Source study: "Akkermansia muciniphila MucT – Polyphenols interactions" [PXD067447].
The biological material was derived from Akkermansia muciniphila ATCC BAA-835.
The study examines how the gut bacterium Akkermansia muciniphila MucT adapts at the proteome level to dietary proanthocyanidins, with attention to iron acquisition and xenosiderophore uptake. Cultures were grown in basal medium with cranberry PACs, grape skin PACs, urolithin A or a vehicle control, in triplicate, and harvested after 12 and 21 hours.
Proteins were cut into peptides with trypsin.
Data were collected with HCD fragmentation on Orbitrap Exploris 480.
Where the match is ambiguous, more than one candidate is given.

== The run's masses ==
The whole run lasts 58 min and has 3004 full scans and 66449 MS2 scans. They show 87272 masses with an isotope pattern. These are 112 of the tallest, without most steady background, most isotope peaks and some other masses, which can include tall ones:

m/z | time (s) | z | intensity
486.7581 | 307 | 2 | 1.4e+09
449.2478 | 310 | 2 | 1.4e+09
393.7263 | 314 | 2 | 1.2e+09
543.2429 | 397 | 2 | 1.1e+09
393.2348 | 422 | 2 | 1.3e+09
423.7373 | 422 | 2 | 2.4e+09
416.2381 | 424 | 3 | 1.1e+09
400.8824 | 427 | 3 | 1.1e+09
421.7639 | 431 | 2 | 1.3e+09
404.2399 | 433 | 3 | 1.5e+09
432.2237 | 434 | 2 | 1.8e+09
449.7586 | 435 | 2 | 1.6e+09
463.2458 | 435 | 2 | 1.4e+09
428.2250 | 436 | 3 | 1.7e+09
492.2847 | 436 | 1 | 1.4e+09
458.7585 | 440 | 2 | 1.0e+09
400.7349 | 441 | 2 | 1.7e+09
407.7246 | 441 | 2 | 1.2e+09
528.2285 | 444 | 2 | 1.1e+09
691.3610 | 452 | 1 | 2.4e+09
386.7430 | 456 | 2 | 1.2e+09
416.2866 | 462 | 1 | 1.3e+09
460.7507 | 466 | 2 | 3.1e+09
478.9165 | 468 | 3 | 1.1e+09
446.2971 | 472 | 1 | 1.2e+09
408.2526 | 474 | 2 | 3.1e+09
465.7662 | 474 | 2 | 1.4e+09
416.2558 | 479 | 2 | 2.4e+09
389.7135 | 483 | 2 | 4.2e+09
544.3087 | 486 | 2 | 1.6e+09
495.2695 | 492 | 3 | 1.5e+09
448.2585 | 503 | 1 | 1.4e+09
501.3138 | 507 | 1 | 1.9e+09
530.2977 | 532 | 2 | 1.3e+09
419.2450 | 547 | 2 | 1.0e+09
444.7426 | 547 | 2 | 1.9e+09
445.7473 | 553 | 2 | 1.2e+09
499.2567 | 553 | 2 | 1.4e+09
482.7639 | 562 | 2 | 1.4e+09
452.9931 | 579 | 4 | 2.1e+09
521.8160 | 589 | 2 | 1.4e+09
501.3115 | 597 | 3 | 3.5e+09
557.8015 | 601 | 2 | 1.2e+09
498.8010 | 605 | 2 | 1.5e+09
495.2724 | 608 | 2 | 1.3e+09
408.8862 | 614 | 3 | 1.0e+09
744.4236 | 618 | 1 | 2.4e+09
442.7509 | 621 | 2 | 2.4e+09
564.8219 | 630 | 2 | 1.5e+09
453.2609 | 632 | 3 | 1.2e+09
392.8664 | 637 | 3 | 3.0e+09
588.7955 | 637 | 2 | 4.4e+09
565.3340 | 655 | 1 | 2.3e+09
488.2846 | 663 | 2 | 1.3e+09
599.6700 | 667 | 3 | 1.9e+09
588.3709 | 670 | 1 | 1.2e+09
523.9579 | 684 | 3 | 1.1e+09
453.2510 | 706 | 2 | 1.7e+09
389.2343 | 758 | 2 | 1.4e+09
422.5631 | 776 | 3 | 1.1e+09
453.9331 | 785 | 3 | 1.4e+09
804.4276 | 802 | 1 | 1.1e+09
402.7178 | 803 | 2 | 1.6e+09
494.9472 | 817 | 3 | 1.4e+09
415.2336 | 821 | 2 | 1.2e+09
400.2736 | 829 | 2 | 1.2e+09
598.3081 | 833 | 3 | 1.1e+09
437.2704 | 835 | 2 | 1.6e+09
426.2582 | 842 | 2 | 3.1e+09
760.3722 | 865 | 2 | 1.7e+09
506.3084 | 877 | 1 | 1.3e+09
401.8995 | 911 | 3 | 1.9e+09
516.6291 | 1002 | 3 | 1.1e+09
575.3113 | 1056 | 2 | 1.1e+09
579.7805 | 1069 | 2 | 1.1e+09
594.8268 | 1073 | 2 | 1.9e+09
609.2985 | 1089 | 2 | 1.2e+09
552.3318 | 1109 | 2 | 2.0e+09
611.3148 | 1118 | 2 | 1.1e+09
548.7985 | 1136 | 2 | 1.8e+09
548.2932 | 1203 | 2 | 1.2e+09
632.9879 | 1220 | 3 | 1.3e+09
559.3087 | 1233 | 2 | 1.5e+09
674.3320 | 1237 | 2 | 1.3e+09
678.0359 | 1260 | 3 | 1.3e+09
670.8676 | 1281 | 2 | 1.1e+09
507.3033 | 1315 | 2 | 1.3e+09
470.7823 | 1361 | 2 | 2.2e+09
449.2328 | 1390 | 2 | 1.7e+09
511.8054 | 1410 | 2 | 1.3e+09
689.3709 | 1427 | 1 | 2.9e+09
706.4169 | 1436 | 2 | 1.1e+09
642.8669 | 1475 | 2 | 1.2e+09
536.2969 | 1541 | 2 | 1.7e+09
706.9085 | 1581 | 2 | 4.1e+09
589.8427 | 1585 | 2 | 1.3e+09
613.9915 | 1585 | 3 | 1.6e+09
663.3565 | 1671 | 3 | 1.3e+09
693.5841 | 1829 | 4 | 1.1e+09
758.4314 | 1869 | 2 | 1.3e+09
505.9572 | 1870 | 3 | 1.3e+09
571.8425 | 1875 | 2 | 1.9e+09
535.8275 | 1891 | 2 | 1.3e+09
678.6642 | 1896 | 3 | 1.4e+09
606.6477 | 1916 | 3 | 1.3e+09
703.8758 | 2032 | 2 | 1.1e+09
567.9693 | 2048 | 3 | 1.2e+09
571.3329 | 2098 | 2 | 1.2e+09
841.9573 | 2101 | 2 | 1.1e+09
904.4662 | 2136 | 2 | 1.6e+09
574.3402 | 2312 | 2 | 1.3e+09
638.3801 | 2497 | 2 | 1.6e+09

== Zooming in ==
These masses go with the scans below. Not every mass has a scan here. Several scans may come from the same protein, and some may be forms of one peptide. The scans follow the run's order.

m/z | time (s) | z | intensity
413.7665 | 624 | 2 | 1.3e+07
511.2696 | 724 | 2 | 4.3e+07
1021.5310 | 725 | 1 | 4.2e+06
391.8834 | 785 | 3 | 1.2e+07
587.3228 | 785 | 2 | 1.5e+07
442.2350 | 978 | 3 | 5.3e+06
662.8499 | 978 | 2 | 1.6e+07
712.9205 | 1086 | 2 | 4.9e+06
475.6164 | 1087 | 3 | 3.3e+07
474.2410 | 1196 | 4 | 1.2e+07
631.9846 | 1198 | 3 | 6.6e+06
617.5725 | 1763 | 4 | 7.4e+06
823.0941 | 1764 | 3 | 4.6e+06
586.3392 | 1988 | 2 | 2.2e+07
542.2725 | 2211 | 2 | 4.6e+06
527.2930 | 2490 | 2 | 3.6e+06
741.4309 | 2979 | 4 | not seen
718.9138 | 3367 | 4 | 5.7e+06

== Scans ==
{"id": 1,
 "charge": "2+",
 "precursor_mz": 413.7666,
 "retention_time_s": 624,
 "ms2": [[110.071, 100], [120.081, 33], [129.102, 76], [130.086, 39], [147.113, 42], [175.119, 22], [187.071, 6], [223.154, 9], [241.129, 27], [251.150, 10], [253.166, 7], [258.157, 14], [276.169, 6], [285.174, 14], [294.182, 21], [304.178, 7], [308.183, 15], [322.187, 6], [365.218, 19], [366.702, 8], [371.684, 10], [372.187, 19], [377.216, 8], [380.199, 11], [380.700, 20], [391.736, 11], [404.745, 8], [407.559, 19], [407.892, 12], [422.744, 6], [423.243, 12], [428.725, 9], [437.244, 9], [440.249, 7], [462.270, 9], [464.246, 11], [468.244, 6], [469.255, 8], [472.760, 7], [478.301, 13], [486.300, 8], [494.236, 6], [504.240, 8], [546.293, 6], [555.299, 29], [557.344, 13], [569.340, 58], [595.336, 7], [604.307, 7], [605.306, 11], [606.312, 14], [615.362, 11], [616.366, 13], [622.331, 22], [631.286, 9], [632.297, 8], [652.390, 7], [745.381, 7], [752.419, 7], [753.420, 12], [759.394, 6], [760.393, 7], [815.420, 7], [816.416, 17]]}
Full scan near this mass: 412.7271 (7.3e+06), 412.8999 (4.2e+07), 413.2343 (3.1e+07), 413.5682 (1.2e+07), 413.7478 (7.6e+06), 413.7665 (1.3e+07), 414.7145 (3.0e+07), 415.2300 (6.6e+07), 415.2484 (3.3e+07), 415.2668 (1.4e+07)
Annotated peaks:
| m/z | ion |
|---|---|
| 175.119 | y1 |
| 276.169 | y2 |
| 486.300 | y4 |
| 557.344 | y5 |
| 258.157 | y2-H2O |
| 253.166 | b2-NH3 |
Best candidate: LRAPITR - very likely, 90%
From: DNA topoisomerase (ATP-hydrolyzing) (Amuc_0128, B2ULS8)
Apparently also in the isolation window: KGEGIHHIAFK, charge 3, m/z 412.90; its peaks: y1 147.113, y2 294.182, y3 365.218, b4 372.187, y4 478.301, y5 615.362, b6 622.331, y6 752.419, b7 759.394

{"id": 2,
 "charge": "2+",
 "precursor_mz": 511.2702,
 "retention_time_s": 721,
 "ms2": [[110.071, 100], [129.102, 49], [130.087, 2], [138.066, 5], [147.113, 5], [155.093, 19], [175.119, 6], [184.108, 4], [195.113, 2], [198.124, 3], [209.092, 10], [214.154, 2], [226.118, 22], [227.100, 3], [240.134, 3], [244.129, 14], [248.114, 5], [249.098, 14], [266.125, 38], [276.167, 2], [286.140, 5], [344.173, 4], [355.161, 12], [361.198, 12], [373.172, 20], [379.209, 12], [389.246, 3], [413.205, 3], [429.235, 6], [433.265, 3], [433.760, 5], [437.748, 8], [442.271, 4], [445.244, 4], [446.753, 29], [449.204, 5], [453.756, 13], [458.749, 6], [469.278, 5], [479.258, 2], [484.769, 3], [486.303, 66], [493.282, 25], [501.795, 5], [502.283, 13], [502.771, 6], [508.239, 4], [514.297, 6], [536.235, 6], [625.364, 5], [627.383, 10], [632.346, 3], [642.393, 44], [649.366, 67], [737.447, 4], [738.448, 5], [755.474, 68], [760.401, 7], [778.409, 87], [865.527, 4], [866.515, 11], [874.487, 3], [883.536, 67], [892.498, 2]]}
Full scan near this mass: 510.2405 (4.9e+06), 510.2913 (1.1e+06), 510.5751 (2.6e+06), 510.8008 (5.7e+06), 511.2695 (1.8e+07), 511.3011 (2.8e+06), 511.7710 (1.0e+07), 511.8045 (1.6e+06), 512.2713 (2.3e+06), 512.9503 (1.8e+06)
Annotated peaks:
| m/z | ion |
|---|---|
| 175.119 | y1 |
| 276.167 | y2 |
| 389.246 | y3 |
| 486.303 | y4 |
| 649.366 | y5 |
| 778.409 | y6 |
| 453.756 | y7^2+ |
| 244.129 | b2 |
| 373.172 | b3 |
| 536.235 | b4 |
| 469.278 | y4-NH3 |
| 632.346 | y5-NH3 |
| 760.401 | y6-H2O |
| 445.244 | y7-NH3^2+ |
| 226.118 | b2-H2O |
| 227.100 | b2-NH3 |
| 355.161 | b3-H2O |
| 508.239 | a4 |
Best candidate: DKEYPLTR - near certain, 99%
From: DNA topoisomerase (ATP-hydrolyzing) (Amuc_0128, B2ULS8)

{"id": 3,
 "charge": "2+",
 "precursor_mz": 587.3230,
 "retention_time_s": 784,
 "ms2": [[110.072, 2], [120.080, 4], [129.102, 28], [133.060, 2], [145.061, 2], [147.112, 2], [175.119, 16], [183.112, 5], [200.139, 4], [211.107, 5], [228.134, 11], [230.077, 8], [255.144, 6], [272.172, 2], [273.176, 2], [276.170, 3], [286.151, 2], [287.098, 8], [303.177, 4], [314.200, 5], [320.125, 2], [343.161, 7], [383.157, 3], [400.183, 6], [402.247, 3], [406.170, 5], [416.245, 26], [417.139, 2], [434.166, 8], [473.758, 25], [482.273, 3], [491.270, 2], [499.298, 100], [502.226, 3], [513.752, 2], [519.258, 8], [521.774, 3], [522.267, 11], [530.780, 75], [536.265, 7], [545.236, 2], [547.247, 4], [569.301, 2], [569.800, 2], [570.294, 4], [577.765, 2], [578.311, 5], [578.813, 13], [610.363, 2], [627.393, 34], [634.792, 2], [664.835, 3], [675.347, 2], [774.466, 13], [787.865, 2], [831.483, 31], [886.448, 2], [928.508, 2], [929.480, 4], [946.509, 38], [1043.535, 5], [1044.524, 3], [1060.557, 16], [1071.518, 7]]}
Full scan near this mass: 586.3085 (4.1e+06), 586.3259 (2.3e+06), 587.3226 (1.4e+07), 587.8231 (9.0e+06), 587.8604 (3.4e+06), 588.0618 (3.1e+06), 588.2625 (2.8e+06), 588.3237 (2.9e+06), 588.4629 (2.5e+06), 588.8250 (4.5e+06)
Annotated peaks:
| m/z | ion |
|---|---|
| 175.119 | y1 |
| 303.177 | y2 |
| 402.247 | y3 |
| 499.298 | y4 |
| 627.393 | y5 |
| 314.200 | y5^2+ |
| 774.466 | y6 |
| 831.483 | y7 |
| 416.245 | y7^2+ |
| 946.509 | y8 |
| 473.758 | y8^2+ |
| 1060.557 | y9 |
| 530.780 | y9^2+ |
| 228.134 | b2 |
| 343.161 | b3 |
| 400.183 | b4 |
| 547.247 | b5 |
| 675.347 | b6 |
| 286.151 | y2-NH3 |
| 482.273 | y4-NH3 |
| 610.363 | y5-NH3 |
| 928.508 | y8-H2O |
| 929.480 | y8-NH3 |
| 1043.535 | y9-NH3 |
| 521.774 | y9-H2O^2+ |
| 522.267 | y9-NH3^2+ |
| 211.107 | b2-NH3 |
| 383.157 | b4-NH3 |
| 200.139 | a2 |
| 519.258 | a5 |
| 578.311 | precursor-H2O^2+ |
| 578.813 | precursor-NH3^2+ |
| 230.077 | ND internal |
| 276.170 | FK internal |
| 287.098 | NDG internal |
| 320.125 | DGF internal |
| 434.166 | NDGF internal |
| 120.080 | imm F |
Best candidate: INDGFKPVQR - near certain, 99%
From: DNA topoisomerase (ATP-hydrolyzing) (Amuc_0128, B2ULS8)

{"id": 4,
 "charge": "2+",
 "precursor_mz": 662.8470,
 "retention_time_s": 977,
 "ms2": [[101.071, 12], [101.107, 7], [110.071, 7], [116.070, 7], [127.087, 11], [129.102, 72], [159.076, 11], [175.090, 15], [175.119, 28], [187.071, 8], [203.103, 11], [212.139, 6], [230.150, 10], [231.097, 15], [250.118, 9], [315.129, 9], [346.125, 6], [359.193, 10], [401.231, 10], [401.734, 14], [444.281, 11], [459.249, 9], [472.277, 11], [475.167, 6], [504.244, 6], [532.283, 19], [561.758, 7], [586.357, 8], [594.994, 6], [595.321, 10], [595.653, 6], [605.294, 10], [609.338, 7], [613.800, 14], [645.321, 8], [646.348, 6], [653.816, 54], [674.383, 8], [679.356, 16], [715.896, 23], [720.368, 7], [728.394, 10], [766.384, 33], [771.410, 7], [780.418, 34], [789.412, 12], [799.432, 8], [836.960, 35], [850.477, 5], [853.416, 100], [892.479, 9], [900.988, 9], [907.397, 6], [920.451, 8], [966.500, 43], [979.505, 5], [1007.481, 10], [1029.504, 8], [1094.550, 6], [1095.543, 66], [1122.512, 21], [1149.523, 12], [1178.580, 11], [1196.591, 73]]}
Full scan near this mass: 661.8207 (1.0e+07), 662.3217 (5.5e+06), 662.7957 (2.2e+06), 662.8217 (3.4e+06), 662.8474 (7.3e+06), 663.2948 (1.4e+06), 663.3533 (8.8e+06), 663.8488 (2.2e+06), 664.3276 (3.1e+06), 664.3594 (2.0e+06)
Annotated peaks:
| m/z | ion |
|---|---|
| 175.119 | y1 |
| 532.283 | y5 |
| 679.356 | y6 |
| 766.384 | y7 |
| 853.416 | y8 |
| 966.500 | y9 |
| 1095.543 | y10 |
| 1196.591 | y11 |
| 230.150 | b2 |
| 359.193 | b3 |
| 472.277 | b4 |
| 1178.580 | y11-H2O |
| 212.139 | b2-H2O |
| 101.107 | a1 |
| 444.281 | a4 |
| 203.103 | TE-CO internal |
| 231.097 | TE internal |
Best candidate: KTEISSFGSVNR - near certain, 99%
From: DNA topoisomerase (ATP-hydrolyzing) (Amuc_0128, B2ULS8)
Apparently also in the isolation window: AMDSMDLEREK, charge 2, m/z 662.80; its peaks: y5 674.383, y6 789.412, y7 920.451, y8 1007.481, y9 1122.512

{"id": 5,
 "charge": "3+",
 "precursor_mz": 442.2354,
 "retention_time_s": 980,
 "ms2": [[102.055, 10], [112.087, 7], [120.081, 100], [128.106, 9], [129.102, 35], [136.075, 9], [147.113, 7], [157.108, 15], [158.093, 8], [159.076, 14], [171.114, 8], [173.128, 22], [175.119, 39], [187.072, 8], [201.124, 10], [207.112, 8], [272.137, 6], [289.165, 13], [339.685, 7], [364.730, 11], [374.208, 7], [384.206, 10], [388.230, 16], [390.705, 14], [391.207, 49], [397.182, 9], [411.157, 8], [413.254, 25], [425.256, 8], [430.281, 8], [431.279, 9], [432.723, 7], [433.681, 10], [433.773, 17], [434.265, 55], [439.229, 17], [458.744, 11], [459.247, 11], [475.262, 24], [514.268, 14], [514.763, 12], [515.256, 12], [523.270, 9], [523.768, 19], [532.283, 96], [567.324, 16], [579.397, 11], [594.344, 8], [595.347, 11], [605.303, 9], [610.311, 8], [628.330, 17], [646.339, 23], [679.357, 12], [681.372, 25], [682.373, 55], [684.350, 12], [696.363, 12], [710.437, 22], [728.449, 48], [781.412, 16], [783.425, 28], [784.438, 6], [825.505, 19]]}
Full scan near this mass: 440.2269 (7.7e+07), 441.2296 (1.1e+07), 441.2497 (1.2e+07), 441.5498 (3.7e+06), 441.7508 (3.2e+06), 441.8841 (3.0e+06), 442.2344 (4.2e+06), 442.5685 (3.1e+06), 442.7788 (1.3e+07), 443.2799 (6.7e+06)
Same neutral mass as scan 4, in a different charge state and at about the same time. Recurring here: scan 4's y1, y5 and y6.
Annotated peaks:
| m/z | ion |
|---|---|
| 175.119 | y1 |
| 289.165 | y2 |
| 388.230 | y3 |
| 475.262 | y4 |
| 532.283 | y5 |
| 679.357 | y6 |
| 646.339 | b6 |
| 157.108 | y1-H2O |
| 158.093 | y1-NH3 |
| 272.137 | y2-NH3 |
| 514.268 | y5-H2O |
| 515.256 | y5-NH3 |
| 628.330 | b6-H2O |
| 102.055 | imm E |
| 112.087 | imm R-NH3 |
| 120.081 | imm F |
Best candidate: KTEISSFGSVNR - near certain, 99%
From: DNA topoisomerase (ATP-hydrolyzing) (Amuc_0128, B2ULS8)

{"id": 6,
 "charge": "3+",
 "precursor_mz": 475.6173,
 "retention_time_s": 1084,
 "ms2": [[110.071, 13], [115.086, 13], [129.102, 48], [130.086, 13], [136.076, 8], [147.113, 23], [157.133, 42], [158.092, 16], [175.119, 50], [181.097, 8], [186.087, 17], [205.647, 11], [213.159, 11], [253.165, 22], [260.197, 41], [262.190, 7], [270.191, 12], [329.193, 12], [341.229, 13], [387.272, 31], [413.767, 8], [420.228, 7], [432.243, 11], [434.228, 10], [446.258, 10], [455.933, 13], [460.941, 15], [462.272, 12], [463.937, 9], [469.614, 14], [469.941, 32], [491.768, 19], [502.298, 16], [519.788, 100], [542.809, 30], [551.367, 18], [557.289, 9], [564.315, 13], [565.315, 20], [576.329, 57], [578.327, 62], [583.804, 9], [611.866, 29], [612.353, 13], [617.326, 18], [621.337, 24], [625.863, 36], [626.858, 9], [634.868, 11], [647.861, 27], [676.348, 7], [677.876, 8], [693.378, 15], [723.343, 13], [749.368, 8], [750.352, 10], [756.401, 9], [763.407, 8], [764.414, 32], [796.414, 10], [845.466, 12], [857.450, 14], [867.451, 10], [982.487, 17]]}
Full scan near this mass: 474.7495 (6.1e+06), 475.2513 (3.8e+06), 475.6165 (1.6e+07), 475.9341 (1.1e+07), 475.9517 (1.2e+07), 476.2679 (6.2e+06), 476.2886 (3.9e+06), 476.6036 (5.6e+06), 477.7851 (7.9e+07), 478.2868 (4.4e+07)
Annotated peaks:
| m/z | ion |
|---|---|
| 175.119 | y1 |
| 387.272 | y3 |
| 502.298 | y4 |
| 617.326 | y5 |
| 542.809 | y9^2+ |
| 578.327 | y10^2+ |
| 270.191 | b2 |
| 341.229 | b3 |
| 551.367 | b5 |
| 462.272 | b8^2+ |
| 519.788 | b9^2+ |
| 576.329 | b10^2+ |
| 625.863 | b11^2+ |
| 158.092 | y1-NH3 |
| 756.401 | y6-NH3 |
| 857.450 | y7-NH3 |
| 647.861 | y11-NH3^2+ |
| 253.165 | b2-NH3 |
| 469.614 | precursor-H2O^3+ |
| 469.941 | precursor-NH3^3+ |
| 213.159 | LV internal |
Best candidate: LRAPITRDDLVR - near certain, 99%
From: DNA topoisomerase (ATP-hydrolyzing) (Amuc_0128, B2ULS8)
Apparently also in the isolation window: ALKMHGGTALADLK, charge 3, m/z 475.93; its peaks: y1 147.113, y2 260.197, y4 446.258, b8 796.414, y9 845.466, b9 867.451

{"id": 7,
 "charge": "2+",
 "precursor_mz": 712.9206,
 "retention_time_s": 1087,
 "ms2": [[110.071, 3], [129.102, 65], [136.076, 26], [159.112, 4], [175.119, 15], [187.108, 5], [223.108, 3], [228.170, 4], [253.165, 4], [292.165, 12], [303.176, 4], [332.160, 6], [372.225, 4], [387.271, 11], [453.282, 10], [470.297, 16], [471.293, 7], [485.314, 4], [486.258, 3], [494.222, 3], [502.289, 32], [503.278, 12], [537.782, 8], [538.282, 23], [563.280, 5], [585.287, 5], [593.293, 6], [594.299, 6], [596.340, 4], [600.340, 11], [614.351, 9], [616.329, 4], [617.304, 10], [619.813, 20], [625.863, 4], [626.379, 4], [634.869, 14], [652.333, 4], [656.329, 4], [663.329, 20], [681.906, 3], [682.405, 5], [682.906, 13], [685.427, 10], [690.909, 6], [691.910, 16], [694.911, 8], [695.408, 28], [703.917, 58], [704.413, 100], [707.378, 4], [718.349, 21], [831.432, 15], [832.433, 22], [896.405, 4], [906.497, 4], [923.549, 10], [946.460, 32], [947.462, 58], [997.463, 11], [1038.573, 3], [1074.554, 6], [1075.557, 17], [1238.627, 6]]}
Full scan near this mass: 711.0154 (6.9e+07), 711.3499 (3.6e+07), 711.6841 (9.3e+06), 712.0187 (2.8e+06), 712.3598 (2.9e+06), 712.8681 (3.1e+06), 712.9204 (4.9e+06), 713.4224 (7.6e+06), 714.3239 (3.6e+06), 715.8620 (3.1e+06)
The same neutral mass as scan 6, in a different charge state and at about the same time. Recurring here: scan 6's b11^2+, y1, y3 and y4.
Annotated peaks:
| m/z | ion |
|---|---|
| 175.119 | y1 |
| 387.271 | y3 |
| 502.289 | y4 |
| 923.549 | b8 |
| 1038.573 | b9 |
| 625.863 | b11^2+ |
| 253.165 | b2-NH3 |
| 703.917 | precursor-H2O^2+ |
| 704.413 | precursor-NH3^2+ |
Best candidate: LRAPITRDDLVR - very likely, 90%
From: DNA topoisomerase (ATP-hydrolyzing) (Amuc_0128, B2ULS8)
Apparently also in the isolation window: VSYKDLTDAQQR, charge 2, m/z 712.36; its peaks: b2 187.108, y2 303.176, b5 593.293, y5 617.304, y6 718.349, y7 831.432, y8 946.460, y9 1074.554

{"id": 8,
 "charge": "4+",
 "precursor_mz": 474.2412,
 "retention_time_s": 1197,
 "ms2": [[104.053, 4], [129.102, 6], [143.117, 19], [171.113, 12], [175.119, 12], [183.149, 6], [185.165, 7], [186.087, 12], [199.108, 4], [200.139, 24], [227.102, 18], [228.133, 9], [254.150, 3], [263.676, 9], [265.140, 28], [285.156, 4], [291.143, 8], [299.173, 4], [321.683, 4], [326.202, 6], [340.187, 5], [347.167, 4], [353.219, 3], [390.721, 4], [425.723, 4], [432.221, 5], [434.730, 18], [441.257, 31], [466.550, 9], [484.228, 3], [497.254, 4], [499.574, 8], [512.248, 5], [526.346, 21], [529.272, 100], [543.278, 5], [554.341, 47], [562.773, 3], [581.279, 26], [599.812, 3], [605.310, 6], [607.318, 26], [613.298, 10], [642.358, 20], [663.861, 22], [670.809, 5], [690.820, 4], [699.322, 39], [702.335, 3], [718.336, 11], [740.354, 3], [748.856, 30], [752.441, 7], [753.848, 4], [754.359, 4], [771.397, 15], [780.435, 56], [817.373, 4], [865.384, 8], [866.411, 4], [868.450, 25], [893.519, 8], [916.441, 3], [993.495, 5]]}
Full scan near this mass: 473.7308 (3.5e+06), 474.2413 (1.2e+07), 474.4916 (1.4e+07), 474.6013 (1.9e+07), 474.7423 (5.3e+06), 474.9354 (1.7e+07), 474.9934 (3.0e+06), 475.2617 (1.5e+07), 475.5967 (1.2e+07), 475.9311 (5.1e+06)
Annotated peaks:
| m/z | ion |
|---|---|
| 175.119 | y1 |
| 347.167 | y3 |
| 484.228 | y4 |
| 581.279 | y5 |
| 291.143 | y5^2+ |
| 718.336 | y6 |
| 993.495 | y8 |
| 497.254 | y8^2+ |
| 562.773 | y9^2+ |
| 613.298 | y10^2+ |
| 670.809 | y11^2+ |
| 699.322 | y12^2+ |
| 466.550 | y12^3+ |
| 748.856 | y13^2+ |
| 499.574 | y13^3+ |
| 171.113 | b2 |
| 285.156 | b3 |
| 143.117 | a2 |
| 299.173 | ANI internal |
| 104.053 | imm M |
Best candidate: VANIVGDTMKFHPHGDR - near certain, 99%
From: DNA topoisomerase (ATP-hydrolyzing) (Amuc_0128, B2ULS8)
Apparently also in the isolation window: VRGQIPELPQER, charge 3, m/z 474.60; its peaks: y3 432.221, b4 441.257, y4 529.272, b5 554.341, y5 642.358, y6 771.397, b7 780.435, y7 868.450, b8 893.519

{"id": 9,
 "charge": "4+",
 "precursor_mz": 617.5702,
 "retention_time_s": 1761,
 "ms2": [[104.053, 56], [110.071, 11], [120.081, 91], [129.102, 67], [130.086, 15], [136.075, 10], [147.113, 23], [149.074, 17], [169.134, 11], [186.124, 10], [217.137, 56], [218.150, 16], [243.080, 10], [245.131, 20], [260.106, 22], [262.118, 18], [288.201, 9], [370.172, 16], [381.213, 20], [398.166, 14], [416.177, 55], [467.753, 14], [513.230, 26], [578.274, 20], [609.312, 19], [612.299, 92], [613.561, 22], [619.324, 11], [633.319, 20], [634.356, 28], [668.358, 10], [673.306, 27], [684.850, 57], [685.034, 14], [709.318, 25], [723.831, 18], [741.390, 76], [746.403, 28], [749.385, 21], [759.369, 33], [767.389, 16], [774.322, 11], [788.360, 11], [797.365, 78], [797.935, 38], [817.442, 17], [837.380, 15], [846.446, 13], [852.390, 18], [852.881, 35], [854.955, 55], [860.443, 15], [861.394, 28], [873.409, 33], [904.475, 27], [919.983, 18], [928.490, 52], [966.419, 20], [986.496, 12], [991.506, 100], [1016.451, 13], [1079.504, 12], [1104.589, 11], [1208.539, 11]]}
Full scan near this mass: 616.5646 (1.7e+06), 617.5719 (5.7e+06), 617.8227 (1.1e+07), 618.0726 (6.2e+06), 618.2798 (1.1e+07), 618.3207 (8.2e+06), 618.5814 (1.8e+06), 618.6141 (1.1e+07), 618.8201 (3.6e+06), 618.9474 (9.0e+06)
Annotated peaks:
| m/z | ion |
|---|---|
| 147.113 | y1 |
| 218.150 | y2 |
| 381.213 | y3 |
| 634.356 | y6 |
| 749.385 | y7 |
| 467.753 | y9^2+ |
| 684.850 | y12^2+ |
| 741.390 | y13^2+ |
| 797.935 | y14^2+ |
| 854.955 | y15^2+ |
| 928.490 | y16^2+ |
| 619.324 | y16^3+ |
| 186.124 | b2 |
| 416.177 | b4 |
| 513.230 | b5 |
| 612.299 | b6 |
| 759.369 | b7 |
| 873.409 | b8 |
| 986.496 | b9 |
| 767.389 | b13^2+ |
| 129.102 | y1-H2O |
| 130.086 | y1-NH3 |
| 846.446 | y15-NH3^2+ |
| 919.983 | y16-NH3^2+ |
| 398.166 | b4-H2O |
| 262.118 | FN internal |
| 120.081 | imm F |
| 136.075 | imm Y |
Best candidate: KGDDPVFNLIYRDGKDGPVYAK - near certain, 99%
From: DNA topoisomerase (ATP-hydrolyzing) (Amuc_0128, B2ULS8)

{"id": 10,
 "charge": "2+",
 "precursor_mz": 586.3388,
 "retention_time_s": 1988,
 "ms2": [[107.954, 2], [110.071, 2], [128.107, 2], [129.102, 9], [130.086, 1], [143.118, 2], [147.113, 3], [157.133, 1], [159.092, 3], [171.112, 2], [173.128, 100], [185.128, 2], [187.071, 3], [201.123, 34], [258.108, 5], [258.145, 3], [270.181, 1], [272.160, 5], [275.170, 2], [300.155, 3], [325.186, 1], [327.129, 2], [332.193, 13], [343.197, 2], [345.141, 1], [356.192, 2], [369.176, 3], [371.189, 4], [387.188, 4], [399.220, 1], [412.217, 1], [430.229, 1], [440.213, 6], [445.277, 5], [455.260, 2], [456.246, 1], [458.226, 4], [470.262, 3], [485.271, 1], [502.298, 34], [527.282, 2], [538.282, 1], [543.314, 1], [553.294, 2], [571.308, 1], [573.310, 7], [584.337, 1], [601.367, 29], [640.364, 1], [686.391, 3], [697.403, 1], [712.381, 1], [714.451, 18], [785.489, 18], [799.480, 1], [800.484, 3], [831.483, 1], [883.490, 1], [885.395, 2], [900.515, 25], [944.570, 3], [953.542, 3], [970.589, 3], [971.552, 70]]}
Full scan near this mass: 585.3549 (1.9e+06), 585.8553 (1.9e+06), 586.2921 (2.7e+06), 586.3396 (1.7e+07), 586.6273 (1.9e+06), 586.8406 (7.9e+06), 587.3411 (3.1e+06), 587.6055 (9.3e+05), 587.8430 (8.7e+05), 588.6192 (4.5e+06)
Annotated peaks:
| m/z | ion |
|---|---|
| 147.113 | y1 |
| 275.170 | y2 |
| 332.193 | y3 |
| 445.277 | y4 |
| 502.298 | y5 |
| 601.367 | y6 |
| 714.451 | y7 |
| 785.489 | y8 |
| 900.515 | y9 |
| 971.552 | y10 |
| 201.123 | b2 |
| 272.160 | b3 |
| 387.188 | b4 |
| 458.226 | b5 |
| 571.308 | b6 |
| 129.102 | y1-H2O |
| 130.086 | y1-NH3 |
| 258.145 | y2-NH3 |
| 485.271 | y5-NH3 |
| 584.337 | y6-NH3 |
| 883.490 | y9-NH3 |
| 953.542 | y10-H2O |
| 369.176 | b4-H2O |
| 440.213 | b5-H2O |
| 553.294 | b6-H2O |
| 173.128 | a2 |
| 430.229 | a5 |
| 543.314 | a6 |
| 143.118 | GL-CO internal |
| 157.133 | IA-CO internal |
| 171.112 | GL internal |
| 185.128 | IA internal |
| 187.071 | AD internal |
| 258.108 | ADA internal |
| 270.181 | LVG internal |
| 300.155 | IAD internal |
| 356.192 | GLGQ internal |
Best candidate: SIADALVGLGQK - near certain, 99%
From: DNA topoisomerase (ATP-hydrolyzing) (Amuc_0128, B2ULS8)

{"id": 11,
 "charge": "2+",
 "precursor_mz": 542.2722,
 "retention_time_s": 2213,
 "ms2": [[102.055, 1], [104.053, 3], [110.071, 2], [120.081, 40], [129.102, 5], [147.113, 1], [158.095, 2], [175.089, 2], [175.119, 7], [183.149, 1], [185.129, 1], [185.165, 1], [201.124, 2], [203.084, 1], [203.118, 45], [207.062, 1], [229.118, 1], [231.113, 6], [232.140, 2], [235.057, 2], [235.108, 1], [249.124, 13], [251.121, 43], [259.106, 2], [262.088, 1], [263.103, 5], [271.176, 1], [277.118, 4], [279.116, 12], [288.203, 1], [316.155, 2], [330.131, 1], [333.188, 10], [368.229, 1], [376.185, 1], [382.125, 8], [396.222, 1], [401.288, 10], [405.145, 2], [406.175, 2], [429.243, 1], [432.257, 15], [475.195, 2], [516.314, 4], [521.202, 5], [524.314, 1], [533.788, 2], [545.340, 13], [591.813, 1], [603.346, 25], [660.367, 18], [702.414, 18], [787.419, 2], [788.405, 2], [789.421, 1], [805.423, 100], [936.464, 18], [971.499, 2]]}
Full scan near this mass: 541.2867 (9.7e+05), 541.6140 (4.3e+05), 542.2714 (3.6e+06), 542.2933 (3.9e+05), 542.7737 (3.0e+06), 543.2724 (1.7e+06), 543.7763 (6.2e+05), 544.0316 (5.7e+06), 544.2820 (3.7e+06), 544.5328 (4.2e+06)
Annotated peaks:
| m/z | ion |
|---|---|
| 175.119 | y1 |
| 288.203 | y2 |
| 401.288 | y3 |
| 516.314 | y4 |
| 603.346 | y5 |
| 702.414 | y6 |
| 805.423 | y7 |
| 936.464 | y8 |
| 279.116 | b2 |
| 382.125 | b3 |
| 158.095 | y1-NH3 |
| 271.176 | y2-NH3 |
| 787.419 | y7-H2O |
| 251.121 | a2 |
| 175.089 | CV-CO internal |
| 201.124 | DI-CO internal |
| 203.084 | CV internal |
| 207.062 | MC-CO internal |
| 229.118 | DI internal |
| 235.057 | MC internal |
| 405.145 | CVSD internal |
| 104.053 | imm M |
| 120.081 | imm F |
Best candidate: FMCVSDILR - near certain, 99%
From: DNA topoisomerase (ATP-hydrolyzing) (Amuc_0128, B2ULS8)

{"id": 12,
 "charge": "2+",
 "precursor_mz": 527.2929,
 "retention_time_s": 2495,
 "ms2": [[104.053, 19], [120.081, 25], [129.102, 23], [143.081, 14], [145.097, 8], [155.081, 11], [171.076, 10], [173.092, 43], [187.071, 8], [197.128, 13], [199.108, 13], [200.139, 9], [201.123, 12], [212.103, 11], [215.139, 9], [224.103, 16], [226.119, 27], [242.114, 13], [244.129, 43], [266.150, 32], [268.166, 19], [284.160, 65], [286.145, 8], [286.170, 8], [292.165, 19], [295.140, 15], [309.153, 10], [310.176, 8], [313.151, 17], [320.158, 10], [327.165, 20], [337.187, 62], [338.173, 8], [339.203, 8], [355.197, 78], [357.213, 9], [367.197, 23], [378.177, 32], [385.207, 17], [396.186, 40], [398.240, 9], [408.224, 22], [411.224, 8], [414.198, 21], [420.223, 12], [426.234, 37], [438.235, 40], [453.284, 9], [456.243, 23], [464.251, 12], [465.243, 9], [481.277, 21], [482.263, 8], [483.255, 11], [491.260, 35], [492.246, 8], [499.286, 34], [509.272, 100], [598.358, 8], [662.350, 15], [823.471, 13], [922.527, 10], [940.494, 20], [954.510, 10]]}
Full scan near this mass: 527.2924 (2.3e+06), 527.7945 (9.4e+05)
Annotated peaks: no ion series assigned
Best candidate: unassigned

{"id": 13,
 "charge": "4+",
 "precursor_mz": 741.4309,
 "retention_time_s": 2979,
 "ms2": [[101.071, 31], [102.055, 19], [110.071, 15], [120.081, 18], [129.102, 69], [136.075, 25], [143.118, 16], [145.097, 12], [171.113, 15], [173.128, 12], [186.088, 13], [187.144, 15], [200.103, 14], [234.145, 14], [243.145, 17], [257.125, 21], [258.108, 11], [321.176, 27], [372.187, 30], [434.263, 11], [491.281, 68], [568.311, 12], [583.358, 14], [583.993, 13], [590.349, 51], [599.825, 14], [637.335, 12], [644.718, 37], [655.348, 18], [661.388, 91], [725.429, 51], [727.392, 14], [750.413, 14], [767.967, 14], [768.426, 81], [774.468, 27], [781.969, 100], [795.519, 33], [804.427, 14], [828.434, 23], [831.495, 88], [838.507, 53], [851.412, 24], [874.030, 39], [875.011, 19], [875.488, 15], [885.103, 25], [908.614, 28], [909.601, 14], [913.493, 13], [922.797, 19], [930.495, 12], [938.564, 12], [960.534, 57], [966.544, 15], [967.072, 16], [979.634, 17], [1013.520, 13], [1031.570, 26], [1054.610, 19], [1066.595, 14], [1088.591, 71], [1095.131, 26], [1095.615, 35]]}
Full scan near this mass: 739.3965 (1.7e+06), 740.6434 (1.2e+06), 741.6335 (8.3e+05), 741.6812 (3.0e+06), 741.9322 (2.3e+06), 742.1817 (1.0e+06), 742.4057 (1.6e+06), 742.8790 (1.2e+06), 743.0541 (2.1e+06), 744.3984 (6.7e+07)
Annotated peaks:
| m/z | ion |
|---|---|
| 234.145 | y2 |
| 321.176 | y3 |
| 434.263 | y4 |
| 491.281 | y5 |
| 590.349 | y6 |
| 661.388 | y7 |
| 774.468 | y8 |
| 831.495 | y9 |
| 960.534 | y10 |
| 1031.570 | y11 |
| 1088.591 | y12 |
| 243.145 | b2 |
| 372.187 | b3 |
| 568.311 | b5 |
| 655.348 | b6 |
| 768.426 | b7 |
| 725.429 | b13^2+ |
| 781.969 | b14^2+ |
| 838.507 | b15^2+ |
| 874.030 | b16^2+ |
| 644.718 | b18^3+ |
| 1066.595 | b20^2+ |
| 1095.131 | b21^2+ |
| 129.102 | y1-H2O |
| 599.825 | y13-H2O^2+ |
| 637.335 | b6-H2O |
| 750.413 | b7-H2O |
| 143.118 | GI-CO internal |
| 171.113 | GI internal |
| 186.088 | QG internal |
| 200.103 | AQ internal |
| 257.125 | AQG internal |
| 258.108 | GAE internal |
| 101.071 | imm Q |
| 102.055 | imm E |
| 120.081 | imm F |
Best candidate: NKEPVSLPVKFPLLLAQGAEGIAVGLSSK - near certain, 99%
From: DNA topoisomerase (ATP-hydrolyzing) (Amuc_0128, B2ULS8)

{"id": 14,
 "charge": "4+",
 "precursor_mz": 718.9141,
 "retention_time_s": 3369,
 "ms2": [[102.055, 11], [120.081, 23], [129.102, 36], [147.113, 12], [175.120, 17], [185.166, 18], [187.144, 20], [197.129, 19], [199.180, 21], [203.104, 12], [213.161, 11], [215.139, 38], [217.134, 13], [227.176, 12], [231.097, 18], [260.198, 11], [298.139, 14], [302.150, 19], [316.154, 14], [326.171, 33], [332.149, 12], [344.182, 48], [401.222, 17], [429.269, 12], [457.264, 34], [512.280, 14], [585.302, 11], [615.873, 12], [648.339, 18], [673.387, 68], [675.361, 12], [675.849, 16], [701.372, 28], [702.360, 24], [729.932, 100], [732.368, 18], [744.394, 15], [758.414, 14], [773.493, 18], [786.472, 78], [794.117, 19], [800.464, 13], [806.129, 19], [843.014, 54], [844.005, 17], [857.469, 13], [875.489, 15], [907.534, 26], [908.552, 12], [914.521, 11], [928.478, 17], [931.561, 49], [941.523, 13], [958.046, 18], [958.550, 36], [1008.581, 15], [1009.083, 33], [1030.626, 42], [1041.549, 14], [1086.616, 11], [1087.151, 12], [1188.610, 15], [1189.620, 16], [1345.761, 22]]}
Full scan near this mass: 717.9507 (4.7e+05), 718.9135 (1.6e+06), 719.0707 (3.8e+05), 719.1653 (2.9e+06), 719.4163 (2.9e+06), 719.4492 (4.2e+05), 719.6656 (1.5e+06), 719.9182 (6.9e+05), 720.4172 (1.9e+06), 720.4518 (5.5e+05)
Annotated peaks:
| m/z | ion |
|---|---|
| 147.113 | y1 |
| 260.198 | y2 |
| 773.493 | y7 |
| 931.561 | y9 |
| 1030.626 | y10 |
| 615.873 | y12^2+ |
| 1345.761 | y13 |
| 673.387 | y13^2+ |
| 729.932 | y14^2+ |
| 786.472 | y15^2+ |
| 843.014 | y16^2+ |
| 907.534 | y17^2+ |
| 958.046 | y18^2+ |
| 1008.581 | y19^2+ |
| 1086.616 | y21^2+ |
| 806.129 | y23^3+ |
| 215.139 | b2 |
| 344.182 | b3 |
| 457.264 | b4 |
| 758.414 | b7 |
| 857.469 | b8 |
| 1188.610 | b11 |
| 129.102 | y1-H2O |
| 914.521 | y9-NH3 |
| 197.129 | b2-H2O |
| 326.171 | b3-H2O |
| 1041.549 | b10-H2O |
| 187.144 | a2 |
| 429.269 | a4 |
| 185.166 | IV-CO internal |
| 199.180 | IL-CO internal |
| 203.104 | TT internal |
| 213.161 | IV internal |
| 227.176 | IL internal |
| 231.097 | TE internal |
| 302.150 | PFG internal |
| 102.055 | imm E |
| 120.081 | imm F |
| 958.550 | y18^2+ 13C |
| 1009.083 | y19^2+ 13C |
| 1189.620 | b11 13C |
Best candidate: ITEIPFGVTTEILIDSIVSAAEKGKIK - toss-up, 50%; or ITEIPFGVTTELLIDSIVSAAEKGKIK - toss-up, 50%
These differ only by I and L, which have the same mass.
From: DNA topoisomerase (ATP-hydrolyzing) (Amuc_0128, B2ULS8)

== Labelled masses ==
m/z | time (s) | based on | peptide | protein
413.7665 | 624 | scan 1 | LRAPITR | DNA topoisomerase (ATP-hydrolyzing) (B2ULS8)
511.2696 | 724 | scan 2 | DKEYPLTR | DNA topoisomerase (ATP-hydrolyzing) (B2ULS8)
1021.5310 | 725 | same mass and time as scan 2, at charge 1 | DKEYPLTR | DNA topoisomerase (ATP-hydrolyzing) (B2ULS8)
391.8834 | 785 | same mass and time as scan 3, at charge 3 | INDGFKPVQR | DNA topoisomerase (ATP-hydrolyzing) (B2ULS8)
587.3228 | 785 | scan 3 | INDGFKPVQR | DNA topoisomerase (ATP-hydrolyzing) (B2ULS8)
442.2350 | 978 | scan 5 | KTEISSFGSVNR | DNA topoisomerase (ATP-hydrolyzing) (B2ULS8)
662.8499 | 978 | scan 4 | KTEISSFGSVNR | DNA topoisomerase (ATP-hydrolyzing) (B2ULS8)
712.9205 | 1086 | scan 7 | LRAPITRDDLVR | DNA topoisomerase (ATP-hydrolyzing) (B2ULS8)
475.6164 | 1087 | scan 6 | LRAPITRDDLVR | DNA topoisomerase (ATP-hydrolyzing) (B2ULS8)
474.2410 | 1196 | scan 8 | VANIVGDTMKFHPHGDR | DNA topoisomerase (ATP-hydrolyzing) (B2ULS8)
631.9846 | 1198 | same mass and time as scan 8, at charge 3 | VANIVGDTMKFHPHGDR | DNA topoisomerase (ATP-hydrolyzing) (B2ULS8)
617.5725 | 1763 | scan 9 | KGDDPVFNLIYRDGKDGPVYAK | DNA topoisomerase (ATP-hydrolyzing) (B2ULS8)
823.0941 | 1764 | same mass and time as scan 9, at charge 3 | KGDDPVFNLIYRDGKDGPVYAK | DNA topoisomerase (ATP-hydrolyzing) (B2ULS8)
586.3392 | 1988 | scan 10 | SIADALVGLGQK | DNA topoisomerase (ATP-hydrolyzing) (B2ULS8)
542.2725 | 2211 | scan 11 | FMCVSDILR | DNA topoisomerase (ATP-hydrolyzing) (B2ULS8)
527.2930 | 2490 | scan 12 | unlabelled | -
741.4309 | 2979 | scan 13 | NKEPVSLPVKFPLLLAQGAEGIAVGLSSK | DNA topoisomerase (ATP-hydrolyzing) (B2ULS8)
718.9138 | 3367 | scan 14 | ITEIPFGVTTEILIDSIVSAAEKGKIK (I or L uncertain) | DNA topoisomerase (ATP-hydrolyzing) (B2ULS8)

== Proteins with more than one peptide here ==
- Scans 1, 2, 3, 4, 5, 6, 7, 8, 9, 10, 11, 13 and 14: 11 peptides of DNA topoisomerase (ATP-hydrolyzing) (Amuc_0128, B2ULS8). These scans cover residues 22-31, 48-76, 129-157, 222-248, 303-311, 378-389, 449-460, 529-550 and 560-567 of its 697 residues.